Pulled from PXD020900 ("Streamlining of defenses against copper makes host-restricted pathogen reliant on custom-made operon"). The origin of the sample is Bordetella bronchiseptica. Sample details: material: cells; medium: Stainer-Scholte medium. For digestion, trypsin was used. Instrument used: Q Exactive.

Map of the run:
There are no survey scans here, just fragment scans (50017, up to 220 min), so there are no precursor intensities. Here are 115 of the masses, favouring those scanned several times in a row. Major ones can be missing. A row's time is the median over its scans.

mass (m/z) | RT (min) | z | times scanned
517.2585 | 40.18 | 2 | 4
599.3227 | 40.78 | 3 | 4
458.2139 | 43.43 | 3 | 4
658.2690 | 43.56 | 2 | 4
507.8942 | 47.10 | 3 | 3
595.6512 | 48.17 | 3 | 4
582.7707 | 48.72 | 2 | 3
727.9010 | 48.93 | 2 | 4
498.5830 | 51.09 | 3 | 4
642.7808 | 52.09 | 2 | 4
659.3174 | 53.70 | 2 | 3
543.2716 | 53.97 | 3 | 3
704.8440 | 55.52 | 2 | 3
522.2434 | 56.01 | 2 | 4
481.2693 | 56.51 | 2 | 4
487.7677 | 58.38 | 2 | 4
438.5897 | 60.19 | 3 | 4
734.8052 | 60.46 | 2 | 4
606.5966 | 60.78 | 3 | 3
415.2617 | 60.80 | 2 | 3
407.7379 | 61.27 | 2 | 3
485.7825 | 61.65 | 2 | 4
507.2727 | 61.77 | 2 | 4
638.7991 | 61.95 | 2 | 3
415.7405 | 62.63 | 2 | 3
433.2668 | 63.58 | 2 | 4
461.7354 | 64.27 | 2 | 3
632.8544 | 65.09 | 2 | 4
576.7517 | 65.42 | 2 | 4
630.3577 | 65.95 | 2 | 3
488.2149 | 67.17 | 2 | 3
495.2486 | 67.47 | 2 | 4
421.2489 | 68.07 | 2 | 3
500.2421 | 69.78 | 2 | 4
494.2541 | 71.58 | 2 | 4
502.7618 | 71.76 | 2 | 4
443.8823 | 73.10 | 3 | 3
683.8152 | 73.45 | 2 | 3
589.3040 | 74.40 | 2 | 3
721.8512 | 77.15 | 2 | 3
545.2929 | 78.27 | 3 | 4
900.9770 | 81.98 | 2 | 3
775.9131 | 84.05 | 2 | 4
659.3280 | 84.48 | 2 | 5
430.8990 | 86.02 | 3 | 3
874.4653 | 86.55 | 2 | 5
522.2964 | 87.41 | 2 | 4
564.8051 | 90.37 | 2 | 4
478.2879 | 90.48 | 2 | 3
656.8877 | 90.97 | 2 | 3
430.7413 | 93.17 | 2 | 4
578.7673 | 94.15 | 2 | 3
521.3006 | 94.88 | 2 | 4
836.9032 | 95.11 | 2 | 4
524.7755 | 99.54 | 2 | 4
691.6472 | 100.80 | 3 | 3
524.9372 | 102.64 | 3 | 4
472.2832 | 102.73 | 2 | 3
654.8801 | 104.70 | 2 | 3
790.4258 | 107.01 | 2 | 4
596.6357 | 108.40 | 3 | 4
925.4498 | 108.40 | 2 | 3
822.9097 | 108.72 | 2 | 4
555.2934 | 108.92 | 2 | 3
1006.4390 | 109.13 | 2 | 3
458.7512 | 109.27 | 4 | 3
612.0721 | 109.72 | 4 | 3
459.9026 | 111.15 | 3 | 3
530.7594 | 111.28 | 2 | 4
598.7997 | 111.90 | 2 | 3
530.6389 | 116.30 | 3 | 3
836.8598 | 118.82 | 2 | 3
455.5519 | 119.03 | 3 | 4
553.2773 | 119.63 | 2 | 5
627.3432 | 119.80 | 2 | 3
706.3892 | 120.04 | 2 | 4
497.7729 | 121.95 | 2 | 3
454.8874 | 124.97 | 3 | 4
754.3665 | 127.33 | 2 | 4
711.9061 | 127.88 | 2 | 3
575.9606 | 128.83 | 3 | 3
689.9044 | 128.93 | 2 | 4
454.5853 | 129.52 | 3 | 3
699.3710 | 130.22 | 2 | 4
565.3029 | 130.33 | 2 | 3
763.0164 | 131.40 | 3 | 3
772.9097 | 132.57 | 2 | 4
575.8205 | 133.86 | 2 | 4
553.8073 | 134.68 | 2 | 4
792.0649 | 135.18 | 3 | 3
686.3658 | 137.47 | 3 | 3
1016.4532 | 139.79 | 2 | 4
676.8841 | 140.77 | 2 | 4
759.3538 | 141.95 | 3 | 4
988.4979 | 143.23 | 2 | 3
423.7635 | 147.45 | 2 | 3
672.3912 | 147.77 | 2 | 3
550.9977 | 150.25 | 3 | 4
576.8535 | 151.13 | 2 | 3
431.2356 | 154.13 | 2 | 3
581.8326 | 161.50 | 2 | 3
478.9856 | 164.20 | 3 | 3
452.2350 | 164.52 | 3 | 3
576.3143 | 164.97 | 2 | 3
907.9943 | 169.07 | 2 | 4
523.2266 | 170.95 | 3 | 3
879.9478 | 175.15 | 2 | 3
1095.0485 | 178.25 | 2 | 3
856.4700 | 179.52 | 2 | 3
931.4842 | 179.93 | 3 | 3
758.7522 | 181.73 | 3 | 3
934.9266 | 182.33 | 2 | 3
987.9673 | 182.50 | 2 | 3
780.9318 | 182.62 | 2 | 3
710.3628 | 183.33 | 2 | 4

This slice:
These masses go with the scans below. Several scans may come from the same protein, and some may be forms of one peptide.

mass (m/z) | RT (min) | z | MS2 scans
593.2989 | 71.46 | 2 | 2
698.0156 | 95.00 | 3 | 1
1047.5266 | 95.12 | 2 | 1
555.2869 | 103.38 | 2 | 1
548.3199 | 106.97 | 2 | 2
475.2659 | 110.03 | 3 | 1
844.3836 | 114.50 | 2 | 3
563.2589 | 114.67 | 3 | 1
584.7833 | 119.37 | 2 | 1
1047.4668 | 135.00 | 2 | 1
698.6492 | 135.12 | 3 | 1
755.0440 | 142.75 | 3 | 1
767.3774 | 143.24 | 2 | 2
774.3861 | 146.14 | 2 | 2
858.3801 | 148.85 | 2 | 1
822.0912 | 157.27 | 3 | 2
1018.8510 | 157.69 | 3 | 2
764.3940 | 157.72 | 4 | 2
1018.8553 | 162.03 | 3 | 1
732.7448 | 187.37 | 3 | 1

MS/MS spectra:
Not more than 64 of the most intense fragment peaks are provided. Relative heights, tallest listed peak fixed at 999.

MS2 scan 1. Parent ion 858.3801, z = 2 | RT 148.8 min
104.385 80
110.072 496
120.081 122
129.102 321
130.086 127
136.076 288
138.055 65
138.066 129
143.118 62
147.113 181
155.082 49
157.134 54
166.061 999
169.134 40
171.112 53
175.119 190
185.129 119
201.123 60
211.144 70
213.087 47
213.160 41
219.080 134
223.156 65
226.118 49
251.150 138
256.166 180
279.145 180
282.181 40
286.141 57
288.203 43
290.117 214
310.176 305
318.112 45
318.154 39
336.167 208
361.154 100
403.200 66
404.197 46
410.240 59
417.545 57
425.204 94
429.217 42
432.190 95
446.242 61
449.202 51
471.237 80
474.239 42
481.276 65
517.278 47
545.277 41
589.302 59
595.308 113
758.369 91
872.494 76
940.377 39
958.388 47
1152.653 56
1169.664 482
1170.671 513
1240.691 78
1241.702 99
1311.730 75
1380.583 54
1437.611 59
Fragment matches:
- H immonium, 110.072
- y1-H2O, 129.102
- y1-NH3, 130.086
- Y immonium, 136.076
- a1, 138.066
- internal IG-CO, 143.118
- y1, 147.113
- b1, 166.061
- internal IG, 171.112
- a2, 251.150
- b2, 279.145
- internal GID, 286.141
- y2, 310.176
- b3-H2O, 318.154
- b3, 336.167
- y3, 425.204
- internal IGYD, 449.202
- y5, 595.308
- y6, 758.369
- b8-H2O, 940.377
- b8, 958.388
- y11, 1380.583
- y12, 1437.611
Best match: [Formyl]-HIGYDNTEYGIDYK
Match confidence: 0.90

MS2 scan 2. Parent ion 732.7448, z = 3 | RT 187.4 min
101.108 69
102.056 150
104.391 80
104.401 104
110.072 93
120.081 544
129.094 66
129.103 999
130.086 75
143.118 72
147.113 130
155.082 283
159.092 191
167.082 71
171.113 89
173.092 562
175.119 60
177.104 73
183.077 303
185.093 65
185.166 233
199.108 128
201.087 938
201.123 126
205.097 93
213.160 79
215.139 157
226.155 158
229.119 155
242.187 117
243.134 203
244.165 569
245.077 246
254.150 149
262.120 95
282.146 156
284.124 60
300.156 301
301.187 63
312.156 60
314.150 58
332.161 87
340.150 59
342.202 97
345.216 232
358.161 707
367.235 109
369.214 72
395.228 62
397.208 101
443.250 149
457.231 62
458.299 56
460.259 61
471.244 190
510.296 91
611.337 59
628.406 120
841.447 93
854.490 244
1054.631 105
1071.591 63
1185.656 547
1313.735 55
Fragment matches:
- K immonium, 101.108
- a1, 102.056
- F immonium, 120.081
- y1-H2O, 129.103
- y1-NH3, 130.086
- internal AV-CO, 143.118
- y1, 147.113
- internal PS-H2O, 167.082
- internal AV, 171.113
- a2, 173.092
- b2-H2O, 183.077
- internal PS, 185.093
- internal VI-CO, 185.166
- internal TP, 199.108
- b2, 201.087
- internal DI-CO, 201.123
- internal VI, 213.160
- internal IT, 215.139
- y2-H2O, 226.155
- internal DI, 229.119
- internal IK, 242.187
- internal IE, 243.134
- y2, 244.165
- internal ED, 245.077
- b3-H2O, 282.146
- internal PEG, 284.124
- b3, 300.156
- internal PSF-H2O, 314.150
- internal PSF, 332.161
- internal IED-H2O, 340.150
- internal VIE, 342.202
- y3, 345.216
- internal IED, 358.161
- b4-H2O, 395.228
- internal PEGL, 397.208
- internal VIED, 457.231
- y4, 458.299
- internal KPSF, 460.259
- internal IEDI, 471.244
- internal PEGLI, 510.296
- y6, 628.406
- y11, 1185.656
Best match: EAVIEDIIKPSFPEGLITPK
Match confidence: 0.99

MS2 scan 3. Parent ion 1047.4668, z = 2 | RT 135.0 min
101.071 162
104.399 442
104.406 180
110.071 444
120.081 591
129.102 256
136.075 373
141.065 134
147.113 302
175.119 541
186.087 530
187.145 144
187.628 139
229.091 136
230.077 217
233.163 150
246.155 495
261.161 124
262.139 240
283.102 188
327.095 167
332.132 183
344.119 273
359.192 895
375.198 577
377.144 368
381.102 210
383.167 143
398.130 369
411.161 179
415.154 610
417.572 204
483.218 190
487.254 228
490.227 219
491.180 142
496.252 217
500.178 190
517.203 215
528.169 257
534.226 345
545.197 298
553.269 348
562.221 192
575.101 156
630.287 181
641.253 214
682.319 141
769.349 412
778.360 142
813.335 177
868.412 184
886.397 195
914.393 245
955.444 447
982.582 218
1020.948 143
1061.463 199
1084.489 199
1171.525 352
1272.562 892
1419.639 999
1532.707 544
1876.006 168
Fragment matches:
- H immonium, 110.071
- F immonium, 120.081
- y1-H2O, 129.102
- y1, 147.113
- b2, 186.087
- internal NN, 229.091
- internal ND, 230.077
- internal FL-CO, 233.163
- internal FL, 261.161
- y2, 262.139
- b3-NH3, 283.102
- internal NND, 344.119
- y3, 359.192
- internal NDF, 377.144
- b4-NH3, 398.130
- internal SEGH, 411.161
- b4, 415.154
- internal NDFL, 490.227
- y4, 496.252
- y10-NH3++, 534.226
- b5-NH3, 545.197
- y5, 553.269
- b5, 562.221
- y6, 682.319
- y7, 769.349
- y8, 868.412
- y9, 955.444
- y10, 1084.489
- y11, 1171.525
- y12, 1272.562
- y13, 1419.639
- y14, 1532.707
Best match: ANNDFLFTSESVSEGHPDK
Match confidence: 0.90

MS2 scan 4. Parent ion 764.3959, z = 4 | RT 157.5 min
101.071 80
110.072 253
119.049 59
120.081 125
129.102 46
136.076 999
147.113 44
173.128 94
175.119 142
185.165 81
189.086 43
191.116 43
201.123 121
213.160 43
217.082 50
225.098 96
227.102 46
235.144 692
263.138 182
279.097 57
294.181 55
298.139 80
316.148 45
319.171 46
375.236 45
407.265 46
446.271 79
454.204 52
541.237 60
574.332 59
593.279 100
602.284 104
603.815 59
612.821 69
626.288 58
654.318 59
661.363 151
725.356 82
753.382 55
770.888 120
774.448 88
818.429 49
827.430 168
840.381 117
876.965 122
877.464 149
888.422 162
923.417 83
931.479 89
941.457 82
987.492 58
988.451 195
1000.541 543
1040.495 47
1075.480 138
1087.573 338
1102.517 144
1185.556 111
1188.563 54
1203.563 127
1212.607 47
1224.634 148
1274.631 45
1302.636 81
Fragment matches:
- Q immonium, 101.071
- H immonium, 110.072
- Y immonium, 136.076
- internal TV-CO, 173.128
- y1, 175.119
- internal VL-CO, 185.165
- internal ST, 189.086
- internal TV, 201.123
- internal VL, 213.160
- internal DT, 217.082
- internal HS, 225.098
- internal PE, 227.102
- a2, 235.144
- b2, 263.138
- internal PAE, 298.139
- internal VDT, 316.148
- y3, 375.236
- y4, 446.271
- internal STQH, 454.204
- y5, 574.332
- b11-H2O++, 593.279
- b11++, 602.284
- y11-H2O++, 603.815
- y11++, 612.821
- y6, 661.363
- y14++, 770.888
- y7, 774.448
- y15-H2O++, 818.429
- y15++, 827.430
- y16++, 876.965
- y16++ isotope, 877.464
- b8, 888.422
- y26+++, 931.479
- b9, 987.492
- y9, 1000.541
- y10, 1087.573
- b10, 1102.517
- b11-H2O, 1185.556
- b11, 1203.563
- y11, 1224.634
- a12, 1274.631
- b12, 1302.636
Best match: YVDGRPAEVDTVVLSTQHSPEISQASIR
Match confidence: 0.99

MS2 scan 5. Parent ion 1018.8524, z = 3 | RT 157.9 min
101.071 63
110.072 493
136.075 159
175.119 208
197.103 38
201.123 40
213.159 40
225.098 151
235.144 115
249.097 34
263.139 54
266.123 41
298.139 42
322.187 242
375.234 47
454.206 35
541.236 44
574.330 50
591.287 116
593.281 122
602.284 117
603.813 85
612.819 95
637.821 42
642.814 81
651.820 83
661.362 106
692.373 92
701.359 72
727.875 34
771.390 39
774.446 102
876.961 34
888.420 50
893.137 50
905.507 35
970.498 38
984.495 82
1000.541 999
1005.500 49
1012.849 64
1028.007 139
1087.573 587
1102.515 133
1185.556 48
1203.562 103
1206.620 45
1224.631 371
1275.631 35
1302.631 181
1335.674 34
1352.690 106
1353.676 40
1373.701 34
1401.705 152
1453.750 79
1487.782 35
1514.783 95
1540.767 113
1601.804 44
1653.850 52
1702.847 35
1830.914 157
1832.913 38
The same neutral mass as scan 4, in a different charge state and at about the same time. Recurring here: scan 4's y5, y6, y7, y9, y10, y11, y11++ and y16++.
Fragment matches:
- Q immonium, 101.071
- H immonium, 110.072
- Y immonium, 136.075
- y1, 175.119
- internal HS-CO, 197.103
- internal TV, 201.123
- internal VL, 213.159
- internal HS, 225.098
- a2, 235.144
- b2, 263.139
- internal QH, 266.123
- internal PAE, 298.139
- y3, 375.234
- internal STQH, 454.206
- y5, 574.330
- b5, 591.287
- b11-H2O++, 593.281
- b11++, 602.284
- y11-H2O++, 603.813
- y11++, 612.819
- b12-H2O++, 642.814
- b12++, 651.820
- y6, 661.362
- b13++, 701.359
- y7, 774.446
- y16++, 876.961
- b8, 888.420
- y25+++, 893.137
- b18++, 984.495
- y9, 1000.541
- precursor-H2O+++, 1012.849
- b19++, 1028.007
- y10, 1087.573
- b10, 1102.515
- b11-H2O, 1185.556
- b11, 1203.562
- y11-H2O, 1206.620
- y11, 1224.631
- b12, 1302.631
- y12-NH3, 1335.674
- y12, 1352.690
- a13, 1373.701
- b13, 1401.705
- y13, 1453.750
- b14, 1514.783
- y14, 1540.767
- b15, 1601.804
- y15, 1653.850
- b17, 1830.914
Best match: YVDGRPAEVDTVVLSTQHSPEISQASIR
Match confidence: 0.99

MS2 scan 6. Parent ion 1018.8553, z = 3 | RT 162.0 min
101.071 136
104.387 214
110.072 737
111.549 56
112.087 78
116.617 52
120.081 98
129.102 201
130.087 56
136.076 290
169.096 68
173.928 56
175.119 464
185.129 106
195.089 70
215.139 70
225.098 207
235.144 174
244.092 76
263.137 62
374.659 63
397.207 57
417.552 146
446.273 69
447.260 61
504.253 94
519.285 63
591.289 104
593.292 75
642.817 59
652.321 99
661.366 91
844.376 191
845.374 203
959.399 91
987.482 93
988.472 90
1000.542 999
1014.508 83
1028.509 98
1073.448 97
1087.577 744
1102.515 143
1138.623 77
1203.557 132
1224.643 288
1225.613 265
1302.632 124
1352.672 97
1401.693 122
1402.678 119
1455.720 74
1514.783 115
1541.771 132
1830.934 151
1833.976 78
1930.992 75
The same precursor as scan 5, but 4 min later. The peaks in common include that scan's b14, b17, y1, y6, y9, y10, y11 and y12.
Fragment matches:
- Q immonium, 101.071
- H immonium, 110.072
- R-NH3 immonium, 112.087
- Y immonium, 136.076
- internal PA, 169.096
- y1, 175.119
- internal HS, 225.098
- a2, 235.144
- b2, 263.137
- internal PAEV, 397.207
- y4, 446.273
- b5, 591.289
- b11-H2O++, 593.292
- b12-H2O++, 642.817
- y6, 661.366
- b9, 987.482
- y9, 1000.542
- y10, 1087.577
- b10, 1102.515
- b11, 1203.557
- y11, 1224.643
- b12, 1302.632
- y12, 1352.672
- b13, 1401.693
- b14, 1514.783
- b17, 1830.934
- y17-H2O, 1833.976
Best match: YVDGRPAEVDTVVLSTQHSPEISQASIR
Match confidence: 0.99

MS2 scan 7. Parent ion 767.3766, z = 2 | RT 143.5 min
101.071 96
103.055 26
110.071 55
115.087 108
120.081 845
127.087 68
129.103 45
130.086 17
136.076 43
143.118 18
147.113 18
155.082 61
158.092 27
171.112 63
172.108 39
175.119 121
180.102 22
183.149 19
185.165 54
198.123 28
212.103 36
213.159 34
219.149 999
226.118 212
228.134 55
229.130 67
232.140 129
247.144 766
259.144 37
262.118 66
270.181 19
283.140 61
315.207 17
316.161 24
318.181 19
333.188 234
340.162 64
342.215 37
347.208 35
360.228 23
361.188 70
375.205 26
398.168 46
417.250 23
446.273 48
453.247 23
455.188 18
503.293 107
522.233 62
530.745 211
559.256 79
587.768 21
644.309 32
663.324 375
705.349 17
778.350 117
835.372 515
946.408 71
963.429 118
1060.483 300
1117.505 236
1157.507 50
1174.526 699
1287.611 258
Fragment matches:
- Q immonium, 101.071
- F immonium, 120.081
- internal GP-CO, 127.087
- internal IG-CO, 143.118
- internal GP, 155.082
- y1-NH3, 158.092
- internal IG, 171.112
- y1, 175.119
- internal VI-CO, 185.165
- internal PQ-CO, 198.123
- internal GGP, 212.103
- internal VI, 213.159
- a2, 219.149
- internal PQ, 226.118
- internal IGG, 228.134
- y2, 232.140
- b2, 247.144
- internal VIG, 270.181
- internal GPQ, 283.140
- y3-NH3, 316.161
- y3, 333.188
- internal GGPQ, 340.162
- b3-H2O, 342.215
- b3, 360.228
- internal PQGD, 398.168
- b4, 417.250
- y4, 446.273
- y5, 503.293
- y10-NH3++, 522.233
- y10++, 530.745
- y11++, 559.256
- y12++, 587.768
- y13++, 644.309
- y6, 663.324
- y7, 778.350
- y8, 835.372
- y9-NH3, 946.408
- y9, 963.429
- y10, 1060.483
- y11, 1117.505
- y12-NH3, 1157.507
- y12, 1174.526
- y13, 1287.611
Best match: FVIGGPQGDC[Carbamidomethyl]GLTGR
Match confidence: 0.99

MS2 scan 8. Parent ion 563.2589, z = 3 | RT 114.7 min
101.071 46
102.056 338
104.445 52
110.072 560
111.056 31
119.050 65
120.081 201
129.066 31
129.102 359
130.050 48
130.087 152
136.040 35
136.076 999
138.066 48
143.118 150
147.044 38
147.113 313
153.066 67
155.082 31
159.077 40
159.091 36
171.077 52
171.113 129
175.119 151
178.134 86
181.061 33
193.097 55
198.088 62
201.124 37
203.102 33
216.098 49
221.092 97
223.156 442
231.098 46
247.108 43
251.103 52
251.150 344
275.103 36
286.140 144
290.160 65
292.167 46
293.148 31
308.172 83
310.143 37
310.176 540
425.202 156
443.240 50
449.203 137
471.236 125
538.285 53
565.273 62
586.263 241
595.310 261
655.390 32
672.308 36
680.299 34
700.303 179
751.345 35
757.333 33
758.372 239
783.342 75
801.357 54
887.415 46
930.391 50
Compared with scan 1, this peptide measures about 27.99 Da lighter. Recurring here: that scan's y1, y2, y3, y5 and y6. Moved by the same mass: that scan's b2 to 251.150, b3 to 308.172, b8 to 930.391.
Fragment matches:
- E immonium, 102.056
- H immonium, 110.072
- y1-H2O, 129.102
- y1-NH3, 130.087
- Y immonium, 136.076
- internal IG-CO, 143.118
- y1, 147.113
- internal IG, 171.113
- internal GY-CO, 193.097
- internal NT-H2O, 198.088
- internal TE-CO, 203.102
- internal NT, 216.098
- internal GY, 221.092
- a2, 223.156
- internal TE, 231.098
- b2, 251.150
- internal GID, 286.140
- b3-H2O, 290.160
- y2-H2O, 292.167
- y2-NH3, 293.148
- b3, 308.172
- y2, 310.176
- y3, 425.202
- a4, 443.240
- internal IGYD, 449.203
- b4, 471.236
- y4, 538.285
- b5, 586.263
- y5, 595.310
- a6, 672.308
- b6, 700.303
- y6, 758.372
- b7-H2O, 783.342
- b7, 801.357
- y7, 887.415
- b8, 930.391
Best match: HIGYDNTEYGIDYK
Match confidence: 0.99

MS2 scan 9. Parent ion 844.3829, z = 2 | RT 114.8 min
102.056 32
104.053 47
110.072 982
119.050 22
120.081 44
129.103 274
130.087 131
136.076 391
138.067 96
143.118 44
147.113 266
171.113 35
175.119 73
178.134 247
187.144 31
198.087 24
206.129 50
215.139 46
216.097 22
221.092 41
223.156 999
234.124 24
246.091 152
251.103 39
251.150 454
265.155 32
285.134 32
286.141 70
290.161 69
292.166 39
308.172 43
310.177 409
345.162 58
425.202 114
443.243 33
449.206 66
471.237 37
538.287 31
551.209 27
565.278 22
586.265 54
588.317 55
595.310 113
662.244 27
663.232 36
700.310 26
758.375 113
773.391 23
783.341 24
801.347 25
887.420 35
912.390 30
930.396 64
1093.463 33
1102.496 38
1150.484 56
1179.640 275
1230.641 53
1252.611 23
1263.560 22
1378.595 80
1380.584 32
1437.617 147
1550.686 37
The same neutral mass as scan 8, in a different charge state and at about the same time. Recurring here: that scan's b8, y1, y2, y3, y4, y5, y6 and y7.
Fragment matches:
- E immonium, 102.056
- H immonium, 110.072
- y1-H2O, 129.103
- y1-NH3, 130.087
- Y immonium, 136.076
- internal IG-CO, 143.118
- y1, 147.113
- internal IG, 171.113
- internal NT-H2O, 198.087
- internal NT, 216.097
- internal GY, 221.092
- a2, 223.156
- b2, 251.150
- internal GID, 286.141
- b3-H2O, 290.161
- y2-H2O, 292.166
- b3, 308.172
- y2, 310.177
- y3, 425.202
- a4, 443.243
- internal IGYD, 449.206
- b4, 471.237
- y4, 538.287
- b5, 586.265
- y5, 595.310
- b6, 700.310
- y6, 758.375
- b7-H2O, 783.341
- b7, 801.347
- y7, 887.420
- b8-H2O, 912.390
- b8, 930.396
- b9, 1093.463
- y9, 1102.496
- b10, 1150.484
- b11, 1263.560
- b12, 1378.595
- y11, 1380.584
- y12, 1437.617
- y13, 1550.686
Best match: HIGYDNTEYGIDYK
Match confidence: 0.99

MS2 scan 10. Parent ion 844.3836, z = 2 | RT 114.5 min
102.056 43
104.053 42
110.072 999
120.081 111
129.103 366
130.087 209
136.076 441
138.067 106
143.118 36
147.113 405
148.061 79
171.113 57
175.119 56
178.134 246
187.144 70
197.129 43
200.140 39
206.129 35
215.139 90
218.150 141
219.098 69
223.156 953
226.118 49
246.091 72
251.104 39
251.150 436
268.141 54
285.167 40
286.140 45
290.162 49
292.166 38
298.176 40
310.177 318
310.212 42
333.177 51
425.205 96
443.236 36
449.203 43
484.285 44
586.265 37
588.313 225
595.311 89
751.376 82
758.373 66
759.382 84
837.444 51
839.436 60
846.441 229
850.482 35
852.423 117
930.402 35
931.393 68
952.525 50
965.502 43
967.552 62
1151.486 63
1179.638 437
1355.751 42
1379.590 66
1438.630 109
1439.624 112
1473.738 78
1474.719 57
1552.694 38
The same precursor as scan 9 and at about the same time. The peaks in common include that scan's b2, b5, b8, y1, y2, y3, y5 and y6.
Fragment matches:
- E immonium, 102.056
- H immonium, 110.072
- y1-H2O, 129.103
- y1-NH3, 130.087
- Y immonium, 136.076
- internal IG-CO, 143.118
- y1, 147.113
- internal IG, 171.113
- a2, 223.156
- b2, 251.150
- internal GID, 286.140
- b3-H2O, 290.162
- y2-H2O, 292.166
- y2, 310.177
- y3, 425.205
- internal IGYD, 449.203
- b5, 586.265
- y5, 595.311
- y6, 758.373
- b8, 930.402
Best match: HIGYDNTEYGIDYK
Match confidence: 0.99

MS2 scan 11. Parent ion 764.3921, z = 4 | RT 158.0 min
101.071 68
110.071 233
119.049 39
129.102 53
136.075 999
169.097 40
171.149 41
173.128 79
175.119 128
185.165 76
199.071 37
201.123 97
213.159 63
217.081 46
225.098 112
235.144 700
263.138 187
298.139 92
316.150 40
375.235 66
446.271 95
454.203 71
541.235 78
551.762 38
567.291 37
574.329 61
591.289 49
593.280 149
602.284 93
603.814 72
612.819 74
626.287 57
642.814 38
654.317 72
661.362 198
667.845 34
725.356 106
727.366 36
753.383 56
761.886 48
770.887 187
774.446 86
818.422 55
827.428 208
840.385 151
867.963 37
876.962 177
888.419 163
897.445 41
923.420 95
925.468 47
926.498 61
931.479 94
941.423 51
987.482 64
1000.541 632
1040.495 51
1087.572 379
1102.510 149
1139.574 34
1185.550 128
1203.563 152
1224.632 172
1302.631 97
The same neutral mass as scan 5, in a different charge state and at about the same time. Recurring here: scan 5's y5, y6, y7, y9, y10, y11, y11++ and y16++.
Fragment matches:
- Q immonium, 101.071
- H immonium, 110.071
- Y immonium, 136.075
- internal PA, 169.097
- internal TV-CO, 173.128
- y1, 175.119
- internal VL-CO, 185.165
- internal DT-H2O, 199.071
- internal TV, 201.123
- internal VL, 213.159
- internal DT, 217.081
- internal HS, 225.098
- a2, 235.144
- b2, 263.138
- internal PAE, 298.139
- internal VDT, 316.150
- y3, 375.235
- y4, 446.271
- internal STQH, 454.203
- b10++, 551.762
- y5, 574.329
- b5, 591.289
- b11-H2O++, 593.280
- b11++, 602.284
- y11-H2O++, 603.814
- y11++, 612.819
- b12-H2O++, 642.814
- y6, 661.362
- y12-H2O++, 667.845
- y13++, 727.366
- y14-H2O++, 761.886
- y14++, 770.887
- y7, 774.446
- y15-H2O++, 818.422
- y15++, 827.428
- y16-H2O++, 867.963
- y16++, 876.962
- b8, 888.419
- y17++, 926.498
- y26+++, 931.479
- b9, 987.482
- y9, 1000.541
- y10, 1087.572
- b10, 1102.510
- y21-H2O++, 1139.574
- b11-H2O, 1185.550
- b11, 1203.563
- y11, 1224.632
- b12, 1302.631
Best match: YVDGRPAEVDTVVLSTQHSPEISQASIR
Match confidence: 0.99

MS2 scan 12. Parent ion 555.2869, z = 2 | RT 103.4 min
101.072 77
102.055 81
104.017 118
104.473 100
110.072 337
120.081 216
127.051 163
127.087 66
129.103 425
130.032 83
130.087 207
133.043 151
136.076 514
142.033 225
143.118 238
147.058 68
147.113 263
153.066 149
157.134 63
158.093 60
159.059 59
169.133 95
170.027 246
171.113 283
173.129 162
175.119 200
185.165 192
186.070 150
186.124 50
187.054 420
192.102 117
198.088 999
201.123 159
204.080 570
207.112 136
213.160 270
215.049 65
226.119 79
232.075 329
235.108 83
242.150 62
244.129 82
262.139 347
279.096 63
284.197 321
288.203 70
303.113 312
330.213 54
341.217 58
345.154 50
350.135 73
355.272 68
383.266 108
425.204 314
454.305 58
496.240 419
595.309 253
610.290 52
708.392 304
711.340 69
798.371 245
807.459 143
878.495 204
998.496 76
Fragment matches:
- y1-H2O, 129.103
- y1-NH3, 130.087
- Y immonium, 136.076
- y1, 147.113
- a2, 204.080
- b2, 232.075
- y2-H2O, 244.129
- y2, 262.139
- internal AVL, 284.197
- b3, 303.113
- internal AYD, 350.135
- internal AVLV, 383.266
- y3, 425.204
- y4, 496.240
- y5, 595.309
- y6, 708.392
- y7, 807.459
- y8, 878.495
Best match: GC[Propionamide]AVLVAYDK
Match confidence: 0.75

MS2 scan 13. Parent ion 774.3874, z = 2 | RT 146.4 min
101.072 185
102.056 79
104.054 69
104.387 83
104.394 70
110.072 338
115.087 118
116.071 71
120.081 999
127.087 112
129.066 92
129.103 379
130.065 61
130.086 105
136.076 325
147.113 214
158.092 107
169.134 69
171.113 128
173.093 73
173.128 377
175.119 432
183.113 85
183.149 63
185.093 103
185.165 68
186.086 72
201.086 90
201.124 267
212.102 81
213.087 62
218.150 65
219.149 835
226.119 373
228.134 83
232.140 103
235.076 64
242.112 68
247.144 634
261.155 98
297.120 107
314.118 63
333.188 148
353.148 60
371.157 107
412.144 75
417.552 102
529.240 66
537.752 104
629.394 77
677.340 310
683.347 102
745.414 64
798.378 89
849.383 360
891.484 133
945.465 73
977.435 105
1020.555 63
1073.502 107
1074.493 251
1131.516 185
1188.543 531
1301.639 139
Relative to scan 7, the neutral mass is about 14.02 Da heavier. Shared peaks include scan 7's b2, y1, y2 and y3. Shifted by that mass, divided by the ion's charge: that scan's y6 to 677.340, y8 to 849.383, y9 to 977.435, y10 to 1074.493, y10++ to 537.752.
Fragment matches:
- Q immonium, 101.072
- F immonium, 120.081
- y1-NH3, 158.092
- internal IG, 171.113
- y1, 175.119
- internal QG, 186.086
- internal GGP, 212.102
- a2, 219.149
- internal PQ, 226.119
- internal IGG, 228.134
- y2, 232.140
- b2, 247.144
- y3, 333.188
- y10-NH3++, 529.240
- y10++, 537.752
- y6, 677.340
- y8, 849.383
- y9, 977.435
- y10, 1074.493
- y11, 1131.516
- y12, 1188.543
- y13, 1301.639
Best match: FVIGGPQGDC[Propionamide]GLTGR
Match confidence: 0.70

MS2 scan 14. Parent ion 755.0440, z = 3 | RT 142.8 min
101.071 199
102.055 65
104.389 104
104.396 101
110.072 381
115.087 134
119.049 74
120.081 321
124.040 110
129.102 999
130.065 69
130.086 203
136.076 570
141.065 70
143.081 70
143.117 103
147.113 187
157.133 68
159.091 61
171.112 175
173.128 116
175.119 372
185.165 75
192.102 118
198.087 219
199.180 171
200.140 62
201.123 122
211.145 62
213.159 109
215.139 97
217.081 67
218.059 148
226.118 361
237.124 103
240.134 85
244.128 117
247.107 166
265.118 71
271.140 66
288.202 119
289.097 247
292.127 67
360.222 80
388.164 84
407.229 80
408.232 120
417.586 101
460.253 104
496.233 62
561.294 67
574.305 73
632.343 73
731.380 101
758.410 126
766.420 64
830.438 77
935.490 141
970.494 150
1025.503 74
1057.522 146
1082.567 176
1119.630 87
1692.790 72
Fragment matches:
- Q immonium, 101.071
- Y immonium, 136.076
- y1, 175.119
- b2, 218.059
- b3, 289.097
- b4, 388.164
- y7, 758.410
- y9, 970.494
- y10, 1057.522
Best match: GC[Carbamidomethyl]AVLVAYDKQSPDIAQGVDR picked at isotope +1
Match confidence: 0.90

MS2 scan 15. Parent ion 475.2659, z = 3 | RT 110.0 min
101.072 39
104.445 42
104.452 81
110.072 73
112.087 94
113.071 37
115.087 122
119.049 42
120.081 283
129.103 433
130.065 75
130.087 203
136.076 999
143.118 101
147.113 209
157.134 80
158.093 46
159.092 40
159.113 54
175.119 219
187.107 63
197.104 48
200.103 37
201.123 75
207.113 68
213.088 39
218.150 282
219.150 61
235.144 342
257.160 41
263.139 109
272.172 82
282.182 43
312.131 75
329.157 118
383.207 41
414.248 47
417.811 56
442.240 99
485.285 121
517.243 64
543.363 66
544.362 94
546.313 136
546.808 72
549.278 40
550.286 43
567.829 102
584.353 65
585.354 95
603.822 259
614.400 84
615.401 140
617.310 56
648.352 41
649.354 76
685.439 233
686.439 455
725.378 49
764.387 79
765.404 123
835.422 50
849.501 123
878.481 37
Fragment matches:
- R-NH3 immonium, 112.087
- y1-H2O, 129.103
- y1-NH3, 130.087
- y1, 147.113
- W immonium, 159.092
- y2-NH3, 201.123
- y2, 218.150
- b3-NH3, 312.131
- b3, 329.157
- a4, 414.248
- b4, 442.240
- b9++, 546.313
- b10++, 603.822
- b6, 725.378
- internal PWLRPD, 765.404
Best match: DGRLPWLRPDAK
Match confidence: 0.99

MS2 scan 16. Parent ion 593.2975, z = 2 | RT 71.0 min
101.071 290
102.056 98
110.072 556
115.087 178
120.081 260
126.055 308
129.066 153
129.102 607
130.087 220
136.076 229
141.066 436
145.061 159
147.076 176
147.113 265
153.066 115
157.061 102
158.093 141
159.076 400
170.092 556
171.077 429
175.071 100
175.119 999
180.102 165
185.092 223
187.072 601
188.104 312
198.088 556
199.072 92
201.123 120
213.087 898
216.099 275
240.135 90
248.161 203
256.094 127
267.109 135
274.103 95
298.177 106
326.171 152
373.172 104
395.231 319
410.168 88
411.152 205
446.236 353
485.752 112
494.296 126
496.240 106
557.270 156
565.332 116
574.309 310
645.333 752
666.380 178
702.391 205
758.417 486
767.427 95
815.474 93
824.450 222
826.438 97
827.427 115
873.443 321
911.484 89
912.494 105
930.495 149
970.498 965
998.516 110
Fragment matches:
- a1, 101.071
- y1-NH3, 158.093
- y1, 175.119
- a2, 188.104
- b2-H2O, 198.088
- b2-NH3, 199.072
- b2, 216.099
- internal PDI, 326.171
- b4-H2O, 410.168
- b4-NH3, 411.152
- y4, 446.236
- y9++, 485.752
- y5-NH3, 557.270
- y6, 645.333
- y7, 758.417
- y8, 873.443
- y9, 970.498
Best match: QSPDIAQGVDR
Match confidence: 0.99

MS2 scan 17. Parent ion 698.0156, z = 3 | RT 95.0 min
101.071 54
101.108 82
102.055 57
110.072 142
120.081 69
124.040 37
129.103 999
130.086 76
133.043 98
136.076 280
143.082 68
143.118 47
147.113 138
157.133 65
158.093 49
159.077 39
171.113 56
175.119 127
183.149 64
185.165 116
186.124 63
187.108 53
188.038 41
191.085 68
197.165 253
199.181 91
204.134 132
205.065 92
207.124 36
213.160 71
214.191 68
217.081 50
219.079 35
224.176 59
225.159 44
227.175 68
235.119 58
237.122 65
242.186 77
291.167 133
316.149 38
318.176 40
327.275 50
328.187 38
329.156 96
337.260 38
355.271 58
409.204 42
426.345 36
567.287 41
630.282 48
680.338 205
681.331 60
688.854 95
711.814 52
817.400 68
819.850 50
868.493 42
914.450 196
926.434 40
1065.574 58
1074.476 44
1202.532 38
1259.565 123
Fragment matches:
- a1, 101.108
- H immonium, 110.072
- F immonium, 120.081
- y1-H2O, 129.103
- y1-NH3, 130.086
- C(cam) immonium, 133.043
- Y immonium, 136.076
- y1, 147.113
- internal IV-CO, 185.165
- y2-H2O, 186.124
- y2-NH3, 187.108
- internal II-CO, 199.181
- y2, 204.134
- internal PH-CO, 207.124
- internal IV, 213.160
- a2, 214.191
- internal DT, 217.081
- b2-H2O, 224.176
- b2-NH3, 225.159
- internal II, 227.175
- internal PH, 235.119
- b2, 242.186
- y3, 291.167
- internal VDT, 316.149
- a3, 327.275
- internal IVD, 328.187
- b3-H2O, 337.260
- b3, 355.271
- y9++, 409.204
- y14++, 630.282
- y8, 680.338
- y15++, 711.814
- y9, 817.400
- y17++, 819.850
- y10, 914.450
- y11, 1074.476
- y13, 1202.532
- y14, 1259.565
Best match: KIIVDTYGGAC[Carbamidomethyl]PHGGGAFSGK
Match confidence: 0.99

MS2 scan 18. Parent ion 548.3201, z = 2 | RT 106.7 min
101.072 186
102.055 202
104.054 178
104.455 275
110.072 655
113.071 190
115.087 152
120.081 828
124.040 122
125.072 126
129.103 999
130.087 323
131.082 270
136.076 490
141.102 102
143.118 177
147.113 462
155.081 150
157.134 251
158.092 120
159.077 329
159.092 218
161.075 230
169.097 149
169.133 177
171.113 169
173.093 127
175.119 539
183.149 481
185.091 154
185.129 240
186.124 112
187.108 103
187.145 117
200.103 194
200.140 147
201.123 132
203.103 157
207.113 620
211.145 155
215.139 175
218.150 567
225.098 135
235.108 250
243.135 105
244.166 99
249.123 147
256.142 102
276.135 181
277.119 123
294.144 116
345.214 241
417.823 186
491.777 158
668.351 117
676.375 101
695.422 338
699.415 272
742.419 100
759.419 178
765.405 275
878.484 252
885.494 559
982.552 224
Fragment matches:
- y1-H2O, 129.103
- y1-NH3, 130.087
- y1, 147.113
- W immonium, 159.092
- a2, 183.149
- y2-H2O, 200.140
- y2-NH3, 201.123
- b2, 211.145
- y2, 218.150
- y8++, 491.777
- y6, 699.415
- internal PWLRPD, 765.405
- b7, 878.484
- y7, 885.494
- y8, 982.552
Best match: LPWLRPDAK
Match confidence: 0.99

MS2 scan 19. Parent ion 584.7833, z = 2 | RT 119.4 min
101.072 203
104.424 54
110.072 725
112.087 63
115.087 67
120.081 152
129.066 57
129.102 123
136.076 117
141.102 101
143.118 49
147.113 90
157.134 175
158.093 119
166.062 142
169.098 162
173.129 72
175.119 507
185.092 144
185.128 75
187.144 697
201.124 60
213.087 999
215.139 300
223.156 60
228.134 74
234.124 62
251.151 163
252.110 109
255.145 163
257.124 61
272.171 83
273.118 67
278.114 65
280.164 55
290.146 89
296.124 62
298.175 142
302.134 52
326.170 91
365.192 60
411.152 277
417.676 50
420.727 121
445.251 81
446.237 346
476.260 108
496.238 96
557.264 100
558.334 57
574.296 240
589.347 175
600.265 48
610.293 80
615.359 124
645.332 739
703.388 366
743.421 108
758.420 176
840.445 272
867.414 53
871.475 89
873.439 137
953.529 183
Compared with scan 16, this peptide measures about 17.03 Da lighter. Shared peaks include scan 16's y1, y4, y6, y7 and y8.
Fragment matches:
- Q immonium, 101.072
- R-NH3 immonium, 112.087
- y1-NH3, 158.093
- y1, 175.119
- internal AQG, 257.124
- y2-NH3, 273.118
- b3-H2O, 278.114
- y2, 290.146
- b3, 296.124
- internal PDI, 326.170
- b4, 411.152
- y4, 446.237
- y5-NH3, 557.264
- y5, 574.296
- y6, 645.332
- y7, 758.420
- y8, 873.439
Best match: [Gln->pyro-Glu]-QSPDIAQGVDR
Match confidence: 0.99
Apparently also in the isolation window: TIIHNLGFPR (2+), giving b2 215.139, y2 272.171, y4 476.260, y5 589.347, y6 703.388, y7 840.445, y8 953.529

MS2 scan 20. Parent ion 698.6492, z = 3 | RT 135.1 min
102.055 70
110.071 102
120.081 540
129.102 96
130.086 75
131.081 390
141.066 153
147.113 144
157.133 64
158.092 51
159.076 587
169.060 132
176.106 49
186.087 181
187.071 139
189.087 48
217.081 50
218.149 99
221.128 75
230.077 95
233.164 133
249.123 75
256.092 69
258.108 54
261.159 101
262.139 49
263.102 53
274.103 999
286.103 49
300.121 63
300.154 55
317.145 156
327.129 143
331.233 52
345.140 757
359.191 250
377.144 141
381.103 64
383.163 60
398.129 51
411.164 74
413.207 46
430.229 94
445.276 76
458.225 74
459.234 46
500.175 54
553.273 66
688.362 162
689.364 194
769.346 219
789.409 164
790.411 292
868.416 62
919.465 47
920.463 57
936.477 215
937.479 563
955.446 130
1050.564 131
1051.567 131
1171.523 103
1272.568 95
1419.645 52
The same neutral mass as scan 3, in a different charge state and at about the same time. The peaks in common include that scan's y3, y5, y7, y8, y9, y11, y12 and y13.
Fragment matches:
- E immonium, 102.055
- H immonium, 110.071
- F immonium, 120.081
- y1-H2O, 129.102
- y1-NH3, 130.086
- y1, 147.113
- a2, 158.092
- b2-NH3, 169.060
- b2, 186.087
- y2, 262.139
- y3, 359.191
- internal NDF, 377.144
- b4-NH3, 398.129
- internal SEGH, 411.164
- y5, 553.273
- y7, 769.346
- y8, 868.416
- y9, 955.446
- y11, 1171.523
- y12, 1272.568
- y13, 1419.645
Best match: ANNDFLFTSESVSEGHPDK
Match confidence: 0.99
Apparently also in the isolation window: SADAIFTGGENLAK (2+), giving b2 159.076, y2 218.149, b3 274.103, y3 331.233, b4 345.140, y4 445.276, b5 458.225, y7 688.362, y8 789.409, y9 936.477

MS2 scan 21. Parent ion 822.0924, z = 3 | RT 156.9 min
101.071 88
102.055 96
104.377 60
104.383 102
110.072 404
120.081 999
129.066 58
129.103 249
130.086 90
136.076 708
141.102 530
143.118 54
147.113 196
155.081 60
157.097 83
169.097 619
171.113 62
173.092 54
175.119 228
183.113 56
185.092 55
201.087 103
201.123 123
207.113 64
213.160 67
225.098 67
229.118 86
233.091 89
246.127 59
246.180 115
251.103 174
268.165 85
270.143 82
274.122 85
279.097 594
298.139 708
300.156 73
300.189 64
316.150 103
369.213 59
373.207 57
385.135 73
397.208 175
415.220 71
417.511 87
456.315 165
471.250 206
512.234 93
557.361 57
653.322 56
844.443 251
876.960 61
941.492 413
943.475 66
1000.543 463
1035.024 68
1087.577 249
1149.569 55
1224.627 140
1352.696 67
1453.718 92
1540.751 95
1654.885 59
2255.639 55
Against scan 5, this peptide measures about 590.28 Da lighter. Shared peaks include scan 5's y1, y9, y10, y11, y12, y14 and y16++. Shifted by that mass: that scan's b8 to 298.139 (b3 here), b10 to 512.234 (b5 here).
Fragment matches:
- Q immonium, 101.071
- E immonium, 102.055
- H immonium, 110.072
- a2, 141.102
- b2, 169.097
- y1, 175.119
- a3, 270.143
- b3, 298.139
- internal AEV, 300.156
- internal TVV, 300.189
- internal VDT, 316.150
- a4, 369.213
- b4, 397.208
- internal VDTV, 415.220
- b5, 512.234
- y16++, 876.960
- y9, 1000.543
- y10, 1087.577
- y11, 1224.627
- y12, 1352.696
- y13, 1453.718
- y14, 1540.751
Best match: PAEVDTVVLSTQHSPEISQASIR
Match confidence: 0.99

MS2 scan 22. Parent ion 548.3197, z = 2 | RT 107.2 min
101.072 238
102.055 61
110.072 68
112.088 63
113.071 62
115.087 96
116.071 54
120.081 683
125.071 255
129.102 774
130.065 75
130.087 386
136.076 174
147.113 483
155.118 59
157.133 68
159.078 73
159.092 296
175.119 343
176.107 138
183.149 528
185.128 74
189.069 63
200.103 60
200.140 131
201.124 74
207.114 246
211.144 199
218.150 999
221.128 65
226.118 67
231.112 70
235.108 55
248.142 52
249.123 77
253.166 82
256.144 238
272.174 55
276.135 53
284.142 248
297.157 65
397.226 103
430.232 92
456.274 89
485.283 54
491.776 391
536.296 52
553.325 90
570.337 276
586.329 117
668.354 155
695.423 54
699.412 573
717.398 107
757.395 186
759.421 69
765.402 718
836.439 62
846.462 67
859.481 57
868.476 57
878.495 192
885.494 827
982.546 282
The same precursor as scan 18. Recurring here: that scan's b2, b7, y1, y2, y6, y7, y8 and y8++.
Fragment matches:
- R-NH3 immonium, 112.088
- y1-H2O, 129.102
- y1-NH3, 130.087
- y1, 147.113
- W immonium, 159.092
- a2, 183.149
- y2-H2O, 200.140
- y2-NH3, 201.124
- b2, 211.144
- y2, 218.150
- internal PW-CO, 256.144
- internal PW, 284.142
- b3, 397.226
- y4, 430.232
- internal WLR, 456.274
- y8++, 491.776
- internal PWLR, 553.325
- y5, 586.329
- y6, 699.412
- internal PWLRPD, 765.402
- y7-NH3, 868.476
- b7, 878.495
- y7, 885.494
- y8, 982.546
Best match: LPWLRPDAK
Match confidence: 0.99

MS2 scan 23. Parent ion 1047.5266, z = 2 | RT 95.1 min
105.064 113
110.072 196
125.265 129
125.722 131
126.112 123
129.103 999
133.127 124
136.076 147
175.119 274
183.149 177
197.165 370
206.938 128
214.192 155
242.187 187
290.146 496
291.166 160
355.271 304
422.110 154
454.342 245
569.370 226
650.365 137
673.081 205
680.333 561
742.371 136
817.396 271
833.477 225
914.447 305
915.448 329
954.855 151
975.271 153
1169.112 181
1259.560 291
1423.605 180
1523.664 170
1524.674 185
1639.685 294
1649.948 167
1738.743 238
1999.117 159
Fragment matches:
- H immonium, 110.072
- y1-H2O, 129.103
- Y immonium, 136.076
- a2, 214.192
- b2, 242.187
- y3, 291.166
- b3, 355.271
- b4, 454.342
- b5, 569.370
- y8, 680.333
- y9, 817.396
- b7, 833.477
- y10, 914.447
- y10 isotope, 915.448
- y14, 1259.560
- y16, 1523.664
- y16 isotope, 1524.674
Best match: KIIVDTYGGAC[Carbamidomethyl]PHGGGAFSGK picked at isotope +2
Match confidence: 0.90

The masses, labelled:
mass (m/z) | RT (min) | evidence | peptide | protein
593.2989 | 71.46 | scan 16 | QSPDIAQGVDR | metK
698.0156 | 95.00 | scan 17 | KIIVDTYGGAC[Carbamidomethyl]PHGGGAFSGK | metK
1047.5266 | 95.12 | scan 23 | KIIVDTYGGAC[Carbamidomethyl]PHGGGAFSGK picked at isotope +2 | metK
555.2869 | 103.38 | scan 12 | GC[Propionamide]AVLVAYDK (uncertain) | metK, if the peptide is right
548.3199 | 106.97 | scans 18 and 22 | LPWLRPDAK | metK
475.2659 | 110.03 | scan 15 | DGRLPWLRPDAK | metK
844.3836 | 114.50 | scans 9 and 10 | HIGYDNTEYGIDYK | metK
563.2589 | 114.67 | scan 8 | HIGYDNTEYGIDYK | metK
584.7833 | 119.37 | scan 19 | [Gln->pyro-Glu]-QSPDIAQGVDR | metK
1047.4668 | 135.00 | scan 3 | ANNDFLFTSESVSEGHPDK | metK
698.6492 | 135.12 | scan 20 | ANNDFLFTSESVSEGHPDK | metK
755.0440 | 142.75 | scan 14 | GC[Carbamidomethyl]AVLVAYDKQSPDIAQGVDR picked at isotope +1 | metK
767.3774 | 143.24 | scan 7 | FVIGGPQGDC[Carbamidomethyl]GLTGR | metK
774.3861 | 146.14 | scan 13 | FVIGGPQGDC[Propionamide]GLTGR (uncertain) | metK, if the peptide is right
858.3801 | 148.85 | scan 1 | [Formyl]-HIGYDNTEYGIDYK | metK
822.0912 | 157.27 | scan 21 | PAEVDTVVLSTQHSPEISQASIR | metK
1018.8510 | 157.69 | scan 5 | YVDGRPAEVDTVVLSTQHSPEISQASIR | metK
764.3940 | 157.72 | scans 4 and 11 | YVDGRPAEVDTVVLSTQHSPEISQASIR | metK
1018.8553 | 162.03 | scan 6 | YVDGRPAEVDTVVLSTQHSPEISQASIR | metK
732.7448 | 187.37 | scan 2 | EAVIEDIIKPSFPEGLITPK | metK

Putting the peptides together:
- Scans 1, 2, 3, 4, 5, 6, 7, 8, 9, 10, 11, 14, 15, 16, 17, 18, 19, 20, 21, 22 and 23: 11 peptides of S-adenosylmethionine synthase (metK, Q7WQX8). These scans cover residues 2-20, 77-111, 159-170, 177-224 and 235-270 of its 387 residues. Scans 12 and 13 may belong here too.